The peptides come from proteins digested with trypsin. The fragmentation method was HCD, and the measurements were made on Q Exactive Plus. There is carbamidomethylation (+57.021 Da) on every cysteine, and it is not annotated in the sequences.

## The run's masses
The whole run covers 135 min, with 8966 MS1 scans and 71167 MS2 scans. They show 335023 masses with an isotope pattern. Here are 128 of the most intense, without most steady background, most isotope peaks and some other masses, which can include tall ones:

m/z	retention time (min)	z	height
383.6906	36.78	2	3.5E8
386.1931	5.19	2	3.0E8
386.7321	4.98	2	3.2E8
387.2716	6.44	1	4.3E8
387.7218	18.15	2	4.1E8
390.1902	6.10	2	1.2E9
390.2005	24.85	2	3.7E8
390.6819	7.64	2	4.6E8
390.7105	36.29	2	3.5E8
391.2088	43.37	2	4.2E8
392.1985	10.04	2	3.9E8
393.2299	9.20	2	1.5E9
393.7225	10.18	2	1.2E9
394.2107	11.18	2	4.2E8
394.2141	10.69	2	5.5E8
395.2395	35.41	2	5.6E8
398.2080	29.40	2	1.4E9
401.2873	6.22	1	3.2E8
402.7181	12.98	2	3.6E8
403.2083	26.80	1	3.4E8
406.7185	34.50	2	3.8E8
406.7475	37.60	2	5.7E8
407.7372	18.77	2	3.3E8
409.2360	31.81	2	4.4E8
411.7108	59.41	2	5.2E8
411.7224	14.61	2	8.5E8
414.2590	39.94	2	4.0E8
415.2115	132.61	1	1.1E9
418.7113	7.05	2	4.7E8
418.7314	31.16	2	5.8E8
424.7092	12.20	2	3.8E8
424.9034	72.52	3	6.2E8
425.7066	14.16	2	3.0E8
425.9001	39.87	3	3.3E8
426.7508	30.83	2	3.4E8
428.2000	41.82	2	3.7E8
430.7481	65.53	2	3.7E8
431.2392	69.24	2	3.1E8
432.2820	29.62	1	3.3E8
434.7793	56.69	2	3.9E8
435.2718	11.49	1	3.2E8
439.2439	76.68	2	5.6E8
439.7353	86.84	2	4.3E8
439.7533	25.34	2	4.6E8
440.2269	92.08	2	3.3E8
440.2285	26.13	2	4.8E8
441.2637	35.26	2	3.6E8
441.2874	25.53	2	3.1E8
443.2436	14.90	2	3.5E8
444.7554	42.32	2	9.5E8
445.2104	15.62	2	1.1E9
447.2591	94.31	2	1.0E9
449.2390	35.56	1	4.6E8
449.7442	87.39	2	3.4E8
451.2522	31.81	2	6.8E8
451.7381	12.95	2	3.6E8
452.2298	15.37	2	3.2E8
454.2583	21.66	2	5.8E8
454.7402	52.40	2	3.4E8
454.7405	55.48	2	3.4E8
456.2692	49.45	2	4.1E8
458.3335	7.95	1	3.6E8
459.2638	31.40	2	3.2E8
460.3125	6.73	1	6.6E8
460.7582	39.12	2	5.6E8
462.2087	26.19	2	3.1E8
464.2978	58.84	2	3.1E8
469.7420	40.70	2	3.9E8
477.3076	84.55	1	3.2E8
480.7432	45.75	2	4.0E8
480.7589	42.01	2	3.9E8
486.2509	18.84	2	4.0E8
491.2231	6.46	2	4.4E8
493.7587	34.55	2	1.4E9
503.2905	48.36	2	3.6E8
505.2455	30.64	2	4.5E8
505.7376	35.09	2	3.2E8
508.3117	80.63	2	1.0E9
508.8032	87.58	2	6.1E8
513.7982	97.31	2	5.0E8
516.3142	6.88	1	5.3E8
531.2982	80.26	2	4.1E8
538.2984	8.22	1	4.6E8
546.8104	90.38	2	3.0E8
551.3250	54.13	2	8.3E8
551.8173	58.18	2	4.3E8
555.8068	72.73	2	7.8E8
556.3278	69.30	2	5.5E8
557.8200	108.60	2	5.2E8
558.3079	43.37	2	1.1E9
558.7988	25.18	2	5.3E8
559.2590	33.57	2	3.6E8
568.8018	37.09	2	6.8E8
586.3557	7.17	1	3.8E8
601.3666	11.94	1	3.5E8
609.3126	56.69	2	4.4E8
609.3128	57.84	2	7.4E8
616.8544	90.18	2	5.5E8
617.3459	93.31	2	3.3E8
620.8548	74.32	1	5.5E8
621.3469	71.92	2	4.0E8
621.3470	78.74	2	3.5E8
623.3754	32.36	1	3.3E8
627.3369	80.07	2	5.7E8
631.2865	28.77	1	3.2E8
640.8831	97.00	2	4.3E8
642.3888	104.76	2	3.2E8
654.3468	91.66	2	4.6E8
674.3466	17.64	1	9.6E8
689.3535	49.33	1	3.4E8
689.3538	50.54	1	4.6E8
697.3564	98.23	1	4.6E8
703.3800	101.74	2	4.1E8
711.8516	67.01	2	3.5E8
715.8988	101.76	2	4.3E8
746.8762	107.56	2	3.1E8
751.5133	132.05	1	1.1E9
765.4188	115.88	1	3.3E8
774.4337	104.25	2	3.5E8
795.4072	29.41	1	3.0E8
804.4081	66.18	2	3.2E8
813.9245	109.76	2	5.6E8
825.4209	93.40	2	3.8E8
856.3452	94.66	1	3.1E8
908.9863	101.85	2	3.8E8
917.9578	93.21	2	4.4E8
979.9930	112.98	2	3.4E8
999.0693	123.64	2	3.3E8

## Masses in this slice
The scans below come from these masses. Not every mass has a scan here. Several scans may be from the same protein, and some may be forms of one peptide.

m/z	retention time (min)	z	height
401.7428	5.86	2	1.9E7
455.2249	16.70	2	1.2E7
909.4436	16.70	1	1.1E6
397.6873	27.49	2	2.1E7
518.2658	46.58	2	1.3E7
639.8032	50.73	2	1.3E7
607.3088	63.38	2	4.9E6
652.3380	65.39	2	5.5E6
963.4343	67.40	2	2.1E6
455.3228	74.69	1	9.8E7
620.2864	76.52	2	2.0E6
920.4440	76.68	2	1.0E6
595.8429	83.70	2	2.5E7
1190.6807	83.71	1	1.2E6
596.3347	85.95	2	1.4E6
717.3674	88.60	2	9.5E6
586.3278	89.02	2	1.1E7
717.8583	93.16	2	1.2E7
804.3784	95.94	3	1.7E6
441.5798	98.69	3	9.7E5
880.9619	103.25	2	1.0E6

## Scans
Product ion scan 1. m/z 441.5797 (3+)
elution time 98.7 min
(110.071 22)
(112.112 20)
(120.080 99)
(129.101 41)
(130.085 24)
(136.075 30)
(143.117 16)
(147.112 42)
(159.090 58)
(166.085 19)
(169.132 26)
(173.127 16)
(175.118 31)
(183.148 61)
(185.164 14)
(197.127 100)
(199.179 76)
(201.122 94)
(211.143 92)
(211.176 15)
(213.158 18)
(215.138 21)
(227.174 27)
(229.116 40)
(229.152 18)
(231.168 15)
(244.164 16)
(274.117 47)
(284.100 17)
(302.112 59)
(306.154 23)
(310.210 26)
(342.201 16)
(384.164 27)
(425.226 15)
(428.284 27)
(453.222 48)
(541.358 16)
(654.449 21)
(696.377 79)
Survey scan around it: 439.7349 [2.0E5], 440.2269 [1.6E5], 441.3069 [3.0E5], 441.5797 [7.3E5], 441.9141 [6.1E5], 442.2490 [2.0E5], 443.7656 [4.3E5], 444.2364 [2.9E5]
Assignments: imm. H = 110.071, imm. F = 120.080, y1-H2O = 129.101, y1-NH3 = 130.085, y1 = 147.112, imm. W = 159.090, a2 = 199.179, b2 = 227.174, y2 = 244.164, internal-PAH = 306.154, b3 = 342.201, internal-PAHF = 453.222, y6 = 696.377
Best hit: ILDWVPAHFPK
Confidence: 99%
Other possibilities: none

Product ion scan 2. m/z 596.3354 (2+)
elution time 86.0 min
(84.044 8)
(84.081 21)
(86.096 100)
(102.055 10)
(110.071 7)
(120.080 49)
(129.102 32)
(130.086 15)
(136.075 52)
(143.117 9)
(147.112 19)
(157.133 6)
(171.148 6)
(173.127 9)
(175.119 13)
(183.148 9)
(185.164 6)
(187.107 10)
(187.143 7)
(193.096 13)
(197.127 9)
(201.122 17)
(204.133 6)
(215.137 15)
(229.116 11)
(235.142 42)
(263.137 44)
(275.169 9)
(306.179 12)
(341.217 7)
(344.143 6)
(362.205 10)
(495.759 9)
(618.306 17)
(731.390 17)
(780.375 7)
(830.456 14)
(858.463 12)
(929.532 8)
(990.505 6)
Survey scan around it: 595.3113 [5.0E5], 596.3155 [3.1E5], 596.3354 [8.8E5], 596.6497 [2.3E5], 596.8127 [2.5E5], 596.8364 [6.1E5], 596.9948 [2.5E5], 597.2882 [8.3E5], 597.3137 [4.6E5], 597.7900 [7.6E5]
Assignments: imm. K-NH3 = 84.081, imm. L/I = 86.096, y1-H2O = 129.102, y1-NH3 = 130.086, imm. Y = 136.075, y1 = 147.112, y2-NH3 = 187.107, internal-LN[+0.9840]-CO = 201.122, y2 = 204.133, internal-LN[+0.9840] = 229.116, a2 = 235.142, b2 = 263.137, y3 = 275.169, internal-LN[+0.9840]D = 344.143, b3 = 362.205, y6 = 618.306, y7 = 731.390, y8 = 830.456, y9 = 929.532
Best hit: VYVVLN[+0.9840]DIAGK
Confidence: 95%
Other possibilities: none

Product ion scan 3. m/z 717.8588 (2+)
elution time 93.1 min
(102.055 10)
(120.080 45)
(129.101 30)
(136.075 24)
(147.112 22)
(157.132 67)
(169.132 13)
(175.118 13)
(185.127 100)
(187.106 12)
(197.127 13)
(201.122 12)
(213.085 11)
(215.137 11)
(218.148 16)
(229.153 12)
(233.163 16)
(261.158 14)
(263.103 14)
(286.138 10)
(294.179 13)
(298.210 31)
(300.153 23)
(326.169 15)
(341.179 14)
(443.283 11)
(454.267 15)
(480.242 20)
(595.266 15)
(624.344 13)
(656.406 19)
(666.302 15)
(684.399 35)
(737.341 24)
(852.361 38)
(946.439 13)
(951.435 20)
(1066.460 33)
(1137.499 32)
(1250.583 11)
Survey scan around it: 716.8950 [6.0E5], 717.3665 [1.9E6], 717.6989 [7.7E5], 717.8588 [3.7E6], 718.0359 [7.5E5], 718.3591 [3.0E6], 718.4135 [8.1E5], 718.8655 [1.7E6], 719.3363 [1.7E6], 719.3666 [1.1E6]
Assignments: imm. F = 120.080, y1-H2O = 129.101, y1 = 147.112, a2 = 157.132, b2 = 185.127, y2-NH3 = 201.122, y2 = 218.148, internal-DF = 263.103, internal-AN[+0.9840]V = 286.138, b3 = 298.210, internal-LAN[+0.9840] = 300.153, y4 = 480.242, y5 = 595.266, y6 = 666.302, y7 = 737.341, y8 = 852.361, y9 = 951.435, y10 = 1066.460, y11 = 1137.499, y12 = 1250.583
Best hit: ALLAN[+0.9840]VN[+0.9840]AADFDAK
Confidence: 99%
Other possibilities: none

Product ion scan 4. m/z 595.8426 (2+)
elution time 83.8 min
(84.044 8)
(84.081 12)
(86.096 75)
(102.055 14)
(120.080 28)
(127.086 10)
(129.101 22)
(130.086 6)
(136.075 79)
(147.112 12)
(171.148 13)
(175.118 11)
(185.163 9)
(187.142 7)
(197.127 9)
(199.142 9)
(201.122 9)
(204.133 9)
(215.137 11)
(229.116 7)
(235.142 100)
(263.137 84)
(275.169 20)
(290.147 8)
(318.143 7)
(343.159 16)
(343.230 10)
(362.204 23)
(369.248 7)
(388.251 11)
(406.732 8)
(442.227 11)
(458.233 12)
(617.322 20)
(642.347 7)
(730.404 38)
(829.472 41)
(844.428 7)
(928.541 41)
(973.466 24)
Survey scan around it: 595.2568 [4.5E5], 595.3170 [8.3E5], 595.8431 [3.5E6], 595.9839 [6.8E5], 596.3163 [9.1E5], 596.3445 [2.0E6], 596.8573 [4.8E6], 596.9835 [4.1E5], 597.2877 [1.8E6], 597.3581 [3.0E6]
Compared with scan 2, the neutral mass is about 0.99 Da lighter. Shared peaks include that scan's b2, b3, y1, y2 and y3. Shifted by that mass: scan 2's y6 to 617.322, y7 to 730.404, y8 to 829.472, y9 to 928.541.
Assignments: imm. K-NH3 = 84.081, imm. L/I = 86.096, y1-H2O = 129.101, y1-NH3 = 130.086, imm. Y = 136.075, y1 = 147.112, internal-VV-CO = 171.148, internal-VV = 199.142, internal-DI-CO = 201.122, y2 = 204.133, internal-DI = 229.116, a2 = 235.142, b2 = 263.137, y3 = 275.169, internal-LND = 343.159, b3 = 362.204, y4 = 388.251, internal-VLND = 442.227, y6 = 617.322, y7 = 730.404, y8 = 829.472, y9 = 928.541
Best hit: VYVVLNDIAGK
Confidence: 99%
Other possibilities: none

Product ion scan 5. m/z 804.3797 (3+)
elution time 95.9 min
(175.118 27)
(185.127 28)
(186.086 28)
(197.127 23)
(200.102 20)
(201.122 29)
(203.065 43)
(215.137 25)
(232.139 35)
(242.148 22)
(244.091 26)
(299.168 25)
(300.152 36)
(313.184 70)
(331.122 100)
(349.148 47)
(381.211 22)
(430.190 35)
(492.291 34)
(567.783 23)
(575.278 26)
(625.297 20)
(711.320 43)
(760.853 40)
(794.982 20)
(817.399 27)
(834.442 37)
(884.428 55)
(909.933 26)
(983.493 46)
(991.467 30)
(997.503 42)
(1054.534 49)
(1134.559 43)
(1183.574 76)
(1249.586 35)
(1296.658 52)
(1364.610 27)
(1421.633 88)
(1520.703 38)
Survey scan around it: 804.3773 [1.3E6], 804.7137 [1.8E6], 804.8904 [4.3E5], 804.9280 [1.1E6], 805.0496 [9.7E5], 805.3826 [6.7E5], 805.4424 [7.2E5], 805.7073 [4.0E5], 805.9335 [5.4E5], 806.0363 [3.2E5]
Assignments: y1 = 175.118, internal-GQ = 186.086, b2 = 203.065, y2 = 232.139, internal-QI = 242.148, internal-DQ = 244.091, internal-GQI = 299.168, b3 = 331.122, internal-YGQ = 349.148, b4 = 430.190, y4 = 492.291, y9²⁺ = 567.783, y10²⁺ = 625.297, y12²⁺ = 711.320, y13²⁺ = 760.853, y14²⁺ = 817.399, y7 = 834.442, y16²⁺ = 909.933, y17²⁺ = 991.467, y8 = 997.503, y9 = 1134.559, y10 = 1249.586, y11 = 1364.610, y12 = 1421.633, y13 = 1520.703
Best hit: SDQVYGQIVGN[+0.9840]DHYNEVFIGR
Confidence: 98%
Other possibilities: none

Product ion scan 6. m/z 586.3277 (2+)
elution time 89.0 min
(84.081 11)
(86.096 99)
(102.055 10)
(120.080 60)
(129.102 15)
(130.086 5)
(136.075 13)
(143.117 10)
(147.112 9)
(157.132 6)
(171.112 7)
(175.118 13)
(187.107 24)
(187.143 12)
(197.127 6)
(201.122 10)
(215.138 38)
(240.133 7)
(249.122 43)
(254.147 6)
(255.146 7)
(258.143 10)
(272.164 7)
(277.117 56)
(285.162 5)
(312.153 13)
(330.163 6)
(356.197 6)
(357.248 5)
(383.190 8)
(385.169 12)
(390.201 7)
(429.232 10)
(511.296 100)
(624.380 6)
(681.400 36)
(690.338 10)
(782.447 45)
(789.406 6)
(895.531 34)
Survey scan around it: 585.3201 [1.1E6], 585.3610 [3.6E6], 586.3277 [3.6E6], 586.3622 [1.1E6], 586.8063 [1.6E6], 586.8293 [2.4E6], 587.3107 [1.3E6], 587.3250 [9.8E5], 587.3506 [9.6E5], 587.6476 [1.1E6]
Assignments: imm. L/I = 86.096, imm. E = 102.055, imm. F = 120.080, internal-GI-CO = 143.117, internal-GI = 171.112, y1 = 175.118, internal-LT-CO = 187.143, internal-LT-H2O = 197.127, internal-LT = 215.138, internal-APA = 240.133, a2 = 249.122, y2-NH3 = 255.146, b2 = 277.117, b3 = 390.201, y5 = 511.296, y6 = 624.380, y7 = 681.400, y8 = 782.447, y9 = 895.531
Best hit: FELTGIAPAPR
Confidence: 99%
Other possibilities: none

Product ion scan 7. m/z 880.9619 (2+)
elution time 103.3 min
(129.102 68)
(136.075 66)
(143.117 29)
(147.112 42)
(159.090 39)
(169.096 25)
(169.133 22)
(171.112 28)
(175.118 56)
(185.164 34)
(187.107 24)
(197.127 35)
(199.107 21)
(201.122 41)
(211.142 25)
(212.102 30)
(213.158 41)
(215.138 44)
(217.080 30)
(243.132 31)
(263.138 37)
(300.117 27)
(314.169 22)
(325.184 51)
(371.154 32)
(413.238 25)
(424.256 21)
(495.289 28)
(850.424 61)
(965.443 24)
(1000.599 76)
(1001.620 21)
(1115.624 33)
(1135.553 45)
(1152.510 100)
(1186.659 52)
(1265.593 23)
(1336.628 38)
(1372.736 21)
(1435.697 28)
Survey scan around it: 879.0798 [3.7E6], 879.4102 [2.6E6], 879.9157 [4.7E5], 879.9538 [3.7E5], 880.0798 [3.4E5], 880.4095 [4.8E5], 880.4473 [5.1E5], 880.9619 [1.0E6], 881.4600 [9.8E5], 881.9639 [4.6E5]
Assignments: y1-H2O = 129.102, y1 = 147.112, imm. W = 159.090, b2 = 217.080, b3-H2O = 300.117, b4-H2O = 371.154, y9 = 1000.599, y10 = 1115.624, y11 = 1186.659, y12 = 1372.736
Best hit: SETAWADPLLTTSQLK
Confidence: 90%
Other possibilities: none

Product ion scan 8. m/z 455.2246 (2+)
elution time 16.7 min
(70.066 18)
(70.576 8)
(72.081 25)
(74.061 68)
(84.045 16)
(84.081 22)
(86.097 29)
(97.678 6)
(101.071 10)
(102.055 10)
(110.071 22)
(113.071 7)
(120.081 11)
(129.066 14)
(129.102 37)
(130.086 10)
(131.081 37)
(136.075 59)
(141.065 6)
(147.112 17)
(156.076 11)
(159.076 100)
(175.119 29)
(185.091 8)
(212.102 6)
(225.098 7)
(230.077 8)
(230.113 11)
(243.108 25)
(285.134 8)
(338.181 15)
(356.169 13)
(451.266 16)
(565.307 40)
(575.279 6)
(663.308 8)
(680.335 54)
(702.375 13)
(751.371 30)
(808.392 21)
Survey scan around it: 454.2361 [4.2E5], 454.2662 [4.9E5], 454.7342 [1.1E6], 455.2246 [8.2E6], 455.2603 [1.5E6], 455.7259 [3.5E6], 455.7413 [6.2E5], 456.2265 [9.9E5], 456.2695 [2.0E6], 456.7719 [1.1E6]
Assignments: a1 = 74.061, imm. L/I = 86.097, internal-GA-CO = 101.071, internal-GA = 129.066, a2 = 131.081, imm. Y = 136.075, b2-H2O = 141.065, b2 = 159.076, y1 = 175.119, b3-H2O = 212.102, internal-DN = 230.077, b3 = 230.113, y2 = 338.181, y3 = 451.266, y4 = 565.307, y5-NH3 = 663.308, y5 = 680.335, y6 = 751.371, y7 = 808.392
Best hit: TGADNIYR
Confidence: 99%
Other possibilities: none

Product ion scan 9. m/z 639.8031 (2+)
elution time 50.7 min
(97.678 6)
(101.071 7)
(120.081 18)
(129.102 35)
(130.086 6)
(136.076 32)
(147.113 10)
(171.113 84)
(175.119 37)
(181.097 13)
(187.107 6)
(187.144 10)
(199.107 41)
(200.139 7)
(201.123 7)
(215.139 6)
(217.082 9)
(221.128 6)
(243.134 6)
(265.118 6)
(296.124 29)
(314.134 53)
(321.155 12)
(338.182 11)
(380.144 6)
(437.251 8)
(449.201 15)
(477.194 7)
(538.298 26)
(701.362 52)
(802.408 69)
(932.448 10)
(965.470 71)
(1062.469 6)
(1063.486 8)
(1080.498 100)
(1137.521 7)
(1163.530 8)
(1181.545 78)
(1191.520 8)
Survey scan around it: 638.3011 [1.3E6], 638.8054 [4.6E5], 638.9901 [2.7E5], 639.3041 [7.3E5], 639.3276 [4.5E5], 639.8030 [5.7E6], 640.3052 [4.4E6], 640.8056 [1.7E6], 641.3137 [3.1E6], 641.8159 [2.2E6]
Assignments: imm. Y = 136.076, a2 = 171.113, y1 = 175.119, b2-H2O = 181.097, b2 = 199.107, internal-TV = 201.123, internal-TD = 217.082, internal-YT = 265.118, b3-H2O = 296.124, b3 = 314.134, y2-NH3 = 321.155, y2 = 338.182, internal-TDY = 380.144, y3 = 437.251, a4 = 449.201, b4 = 477.194, y4 = 538.298, y5 = 701.362, y6 = 802.408, y7 = 965.470, y8 = 1080.498, y9-H2O = 1163.530, y9 = 1181.545
Best hit: PTDYTYTVYR
Confidence: 99%
Other possibilities: none

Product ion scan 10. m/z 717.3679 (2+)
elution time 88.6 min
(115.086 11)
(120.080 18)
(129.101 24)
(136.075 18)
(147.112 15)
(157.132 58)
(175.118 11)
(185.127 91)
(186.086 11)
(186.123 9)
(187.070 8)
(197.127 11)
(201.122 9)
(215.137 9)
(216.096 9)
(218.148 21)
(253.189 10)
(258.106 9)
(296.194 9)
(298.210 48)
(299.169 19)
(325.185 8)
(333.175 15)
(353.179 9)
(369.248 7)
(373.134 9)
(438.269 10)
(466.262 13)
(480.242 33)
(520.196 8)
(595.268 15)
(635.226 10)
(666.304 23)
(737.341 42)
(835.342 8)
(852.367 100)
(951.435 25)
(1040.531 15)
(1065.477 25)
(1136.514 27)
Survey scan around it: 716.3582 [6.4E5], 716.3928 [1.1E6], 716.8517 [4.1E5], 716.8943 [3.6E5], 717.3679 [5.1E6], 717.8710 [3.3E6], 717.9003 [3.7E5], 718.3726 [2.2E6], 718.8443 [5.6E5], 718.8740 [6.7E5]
Relative to scan 3, this peptide measures about 0.98 Da lighter. The peaks in common include scan 3's y1, y2, y4, y5, y6, y7, y8 and y9. Shifted by that mass: scan 3's y10 to 1065.477, y11 to 1136.514.
Assignments: imm. F = 120.080, y1-H2O = 129.101, y1 = 147.112, a2 = 157.132, b2 = 185.127, internal-AN = 186.086, internal-N[+0.9840]A = 187.070, y2-NH3 = 201.122, y2 = 218.148, internal-N[+0.9840]AA = 258.106, b3 = 298.210, internal-LAN = 299.169, y3 = 333.175, b4 = 369.248, internal-N[+0.9840]AAD = 373.134, b5-NH3 = 466.262, y4 = 480.242, y5 = 595.268, y6 = 666.304, y7 = 737.341, y8-NH3 = 835.342, y8 = 852.367, y9 = 951.435, y10 = 1065.477, y11 = 1136.514
Best hit: ALLANVN[+0.9840]AADFDAK
Confidence: 99%
Other possibilities: none

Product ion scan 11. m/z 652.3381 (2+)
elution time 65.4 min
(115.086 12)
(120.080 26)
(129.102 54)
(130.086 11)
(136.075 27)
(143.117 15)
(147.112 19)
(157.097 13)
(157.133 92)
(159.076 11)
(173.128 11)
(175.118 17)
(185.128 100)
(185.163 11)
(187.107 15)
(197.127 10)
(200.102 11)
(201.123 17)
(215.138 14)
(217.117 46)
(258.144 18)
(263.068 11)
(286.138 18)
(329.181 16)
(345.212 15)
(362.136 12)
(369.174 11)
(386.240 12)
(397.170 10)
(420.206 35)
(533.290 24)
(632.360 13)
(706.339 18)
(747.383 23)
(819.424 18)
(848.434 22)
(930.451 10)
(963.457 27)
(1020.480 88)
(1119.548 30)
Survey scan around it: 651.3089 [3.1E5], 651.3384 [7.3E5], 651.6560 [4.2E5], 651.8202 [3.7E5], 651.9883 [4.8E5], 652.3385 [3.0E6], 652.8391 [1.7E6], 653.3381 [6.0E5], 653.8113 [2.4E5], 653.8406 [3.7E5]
Assignments: y1-H2O = 129.102, y1-NH3 = 130.086, y1 = 147.112, internal-VG = 157.097, a2 = 157.133, internal-IS-CO = 173.128, b2 = 185.128, internal-IS = 201.123, y2-H2O = 258.144, y4 = 420.206, y5 = 533.290, y6 = 632.360, y7 = 747.383, y8 = 848.434, y9 = 963.457, y10 = 1020.480, y11 = 1119.548
Best hit: ALVGDTDVISGEK
Confidence: 99%
Other possibilities: none

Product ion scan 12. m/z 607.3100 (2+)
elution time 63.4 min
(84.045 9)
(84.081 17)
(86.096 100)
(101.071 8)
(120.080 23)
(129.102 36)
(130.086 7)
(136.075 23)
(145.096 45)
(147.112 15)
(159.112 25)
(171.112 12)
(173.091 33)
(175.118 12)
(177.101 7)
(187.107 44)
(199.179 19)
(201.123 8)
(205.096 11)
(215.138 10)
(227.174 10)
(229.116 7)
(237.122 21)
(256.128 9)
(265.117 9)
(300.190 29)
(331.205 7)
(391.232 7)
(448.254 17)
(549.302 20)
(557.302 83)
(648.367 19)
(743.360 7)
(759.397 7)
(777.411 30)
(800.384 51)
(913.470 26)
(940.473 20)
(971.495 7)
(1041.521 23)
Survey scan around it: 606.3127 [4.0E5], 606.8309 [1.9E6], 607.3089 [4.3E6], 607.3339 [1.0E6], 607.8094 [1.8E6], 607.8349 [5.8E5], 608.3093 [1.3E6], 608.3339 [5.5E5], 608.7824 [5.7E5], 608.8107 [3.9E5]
Assignments: imm. E-H2O = 84.045, imm. K-NH3 = 84.081, imm. F = 120.080, y1-H2O = 129.102, y1-NH3 = 130.086, imm. Y = 136.075, a2 = 145.096, y1 = 147.112, b2 = 173.091, b3-H2O = 256.128, y3 = 391.232, y4 = 448.254, y5 = 549.302, y6 = 648.367, y7-H2O = 759.397, y7 = 777.411, y8 = 940.473, y9 = 1041.521
Best hit: TATYEVTGPFK
Confidence: 99%
Other possibilities: none

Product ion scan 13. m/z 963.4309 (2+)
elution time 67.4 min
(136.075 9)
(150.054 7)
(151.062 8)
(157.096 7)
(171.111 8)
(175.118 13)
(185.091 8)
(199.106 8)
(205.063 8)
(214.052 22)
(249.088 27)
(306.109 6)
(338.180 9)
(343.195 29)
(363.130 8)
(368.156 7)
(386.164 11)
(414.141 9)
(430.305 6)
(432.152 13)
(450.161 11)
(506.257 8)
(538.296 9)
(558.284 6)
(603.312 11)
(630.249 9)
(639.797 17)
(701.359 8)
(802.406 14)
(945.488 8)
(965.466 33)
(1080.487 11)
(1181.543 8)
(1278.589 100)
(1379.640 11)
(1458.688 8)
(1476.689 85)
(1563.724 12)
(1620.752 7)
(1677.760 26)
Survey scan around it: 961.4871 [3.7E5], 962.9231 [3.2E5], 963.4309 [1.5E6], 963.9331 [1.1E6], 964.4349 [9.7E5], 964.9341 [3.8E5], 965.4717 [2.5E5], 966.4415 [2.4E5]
Compared with scan 9, the neutral mass is about 647.26 Da heavier. The peaks in common include scan 9's y1, y2, y4, y5, y6, y7, y8 and y9.
Assignments: imm. Y = 136.075, internal-PT-CO = 171.111, y1 = 175.118, b2-CH4SO = 185.091, internal-PT = 199.106, internal-M[+15.9949]G = 205.063, b2 = 249.088, b3 = 306.109, y2 = 338.180, b4 = 363.130, b5-CH4SO = 386.164, b5-H2O = 432.152, b5 = 450.161, y4 = 538.296, b7-H2O = 630.249, y10²⁺ = 639.797, y5 = 701.359, y6 = 802.406, y7 = 965.466, y8 = 1080.487, y9 = 1181.543, y10 = 1278.589, y11 = 1379.640, y12-H2O = 1458.688, y12 = 1476.689, y13 = 1563.724, y14 = 1620.752, y15 = 1677.760
Best hit: TM[+15.9949]GGSPTPTDYTYTVYR
Confidence: 99%
Other possibilities: none

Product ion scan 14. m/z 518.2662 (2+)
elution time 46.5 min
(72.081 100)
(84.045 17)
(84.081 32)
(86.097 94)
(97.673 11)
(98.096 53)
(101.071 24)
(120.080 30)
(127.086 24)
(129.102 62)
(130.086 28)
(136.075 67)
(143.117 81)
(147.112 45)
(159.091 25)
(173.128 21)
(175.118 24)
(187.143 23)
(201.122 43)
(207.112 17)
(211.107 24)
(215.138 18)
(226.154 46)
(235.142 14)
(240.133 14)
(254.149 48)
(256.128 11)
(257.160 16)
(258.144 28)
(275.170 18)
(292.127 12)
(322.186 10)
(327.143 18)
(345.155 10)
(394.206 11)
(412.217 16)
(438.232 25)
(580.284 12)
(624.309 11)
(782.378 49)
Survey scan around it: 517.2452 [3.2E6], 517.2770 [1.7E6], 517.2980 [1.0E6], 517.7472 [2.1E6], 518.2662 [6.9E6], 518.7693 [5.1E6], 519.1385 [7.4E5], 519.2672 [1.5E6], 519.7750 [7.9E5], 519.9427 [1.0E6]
Assignments: imm. V = 72.081, imm. Q-NH3 = 84.045, imm. K-NH3 = 84.081, a1 = 98.096, imm. Q = 101.071, y1-H2O = 129.102, y1-NH3 = 130.086, imm. Y = 136.075, y1 = 147.112, imm. W = 159.091, a2 = 226.154, b2 = 254.149, y2-H2O = 257.160, y2-NH3 = 258.144, y2 = 275.170, internal-YQ = 292.127, internal-GTW-H2O = 327.143, internal-GTW = 345.155, b4-H2O = 394.206, b4 = 412.217, y3 = 438.232, b5-H2O = 580.284, y4 = 624.309, y6 = 782.378
Best hit: [+26.0157]-VQGTWYQK
Confidence: 90%
Other possibilities: none

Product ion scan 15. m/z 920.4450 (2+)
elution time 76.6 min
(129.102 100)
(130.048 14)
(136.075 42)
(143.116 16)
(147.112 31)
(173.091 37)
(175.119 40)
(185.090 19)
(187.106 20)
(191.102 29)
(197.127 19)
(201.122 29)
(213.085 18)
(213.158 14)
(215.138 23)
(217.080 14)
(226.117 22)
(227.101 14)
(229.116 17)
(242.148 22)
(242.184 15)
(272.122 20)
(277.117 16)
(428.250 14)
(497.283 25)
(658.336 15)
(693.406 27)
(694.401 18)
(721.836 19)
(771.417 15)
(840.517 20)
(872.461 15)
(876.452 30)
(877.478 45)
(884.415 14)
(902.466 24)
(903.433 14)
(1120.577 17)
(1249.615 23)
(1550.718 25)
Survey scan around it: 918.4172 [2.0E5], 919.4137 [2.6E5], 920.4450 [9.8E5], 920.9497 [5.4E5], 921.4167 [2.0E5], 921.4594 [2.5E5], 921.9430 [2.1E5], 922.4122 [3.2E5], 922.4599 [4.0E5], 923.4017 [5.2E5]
Assignments: y2-H2O = 173.091, y2 = 191.102, b2 = 242.184, internal-DGV = 272.122, b4 = 428.250, b7 = 771.417, b8 = 872.461, b10 = 1120.577, b11 = 1249.615, b14 = 1550.718
Best hit: IKEGLTETTFEEDGVAT
Confidence: 99%
Other possibilities: none

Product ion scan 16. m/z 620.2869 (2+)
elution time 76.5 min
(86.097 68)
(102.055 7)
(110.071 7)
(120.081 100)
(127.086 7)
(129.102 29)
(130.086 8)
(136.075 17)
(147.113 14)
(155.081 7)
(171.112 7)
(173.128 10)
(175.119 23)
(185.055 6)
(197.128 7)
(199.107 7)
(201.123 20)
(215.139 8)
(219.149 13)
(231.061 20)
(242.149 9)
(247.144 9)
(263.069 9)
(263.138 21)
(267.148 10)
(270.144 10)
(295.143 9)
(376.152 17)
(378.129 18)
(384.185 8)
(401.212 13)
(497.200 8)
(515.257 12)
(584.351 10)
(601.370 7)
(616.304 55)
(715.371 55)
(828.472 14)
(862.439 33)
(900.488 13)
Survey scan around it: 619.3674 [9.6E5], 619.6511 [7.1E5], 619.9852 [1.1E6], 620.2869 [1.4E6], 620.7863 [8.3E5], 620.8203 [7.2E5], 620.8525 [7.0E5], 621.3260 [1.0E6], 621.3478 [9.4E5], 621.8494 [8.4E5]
Assignments: imm. E = 102.055, imm. F = 120.081, internal-VT-CO = 173.128, y1 = 175.119, internal-VT = 201.123, internal-FV-CO = 219.149, b2 = 231.061, internal-FV = 247.144, internal-FF-CO = 267.148, internal-FF = 295.143, b3 = 378.129, y3-NH3 = 384.185, y3 = 401.212, y4 = 515.257, y5 = 616.304, y6 = 715.371, y7 = 862.439
Best hit: DDFFVTNPER
Confidence: 99%
Other possibilities: none

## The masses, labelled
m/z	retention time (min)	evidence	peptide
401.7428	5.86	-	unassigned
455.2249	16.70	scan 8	TGADNIYR
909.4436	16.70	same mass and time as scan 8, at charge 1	TGADNIYR
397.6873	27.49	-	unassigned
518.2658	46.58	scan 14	[+26.0157]-VQGTWYQK
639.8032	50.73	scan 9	PTDYTYTVYR
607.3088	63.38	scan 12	TATYEVTGPFK
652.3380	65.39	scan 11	ALVGDTDVISGEK
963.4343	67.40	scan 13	TM[+15.9949]GGSPTPTDYTYTVYR
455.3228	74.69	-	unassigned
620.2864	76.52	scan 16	DDFFVTNPER
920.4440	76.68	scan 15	IKEGLTETTFEEDGVAT
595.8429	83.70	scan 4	VYVVLNDIAGK
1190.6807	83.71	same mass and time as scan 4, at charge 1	VYVVLNDIAGK
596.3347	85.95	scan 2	VYVVLN[+0.9840]DIAGK
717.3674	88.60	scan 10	ALLANVN[+0.9840]AADFDAK
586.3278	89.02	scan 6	FELTGIAPAPR
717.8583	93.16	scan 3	ALLAN[+0.9840]VN[+0.9840]AADFDAK
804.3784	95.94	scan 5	SDQVYGQIVGN[+0.9840]DHYNEVFIGR
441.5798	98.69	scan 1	ILDWVPAHFPK
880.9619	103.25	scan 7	SETAWADPLLTTSQLK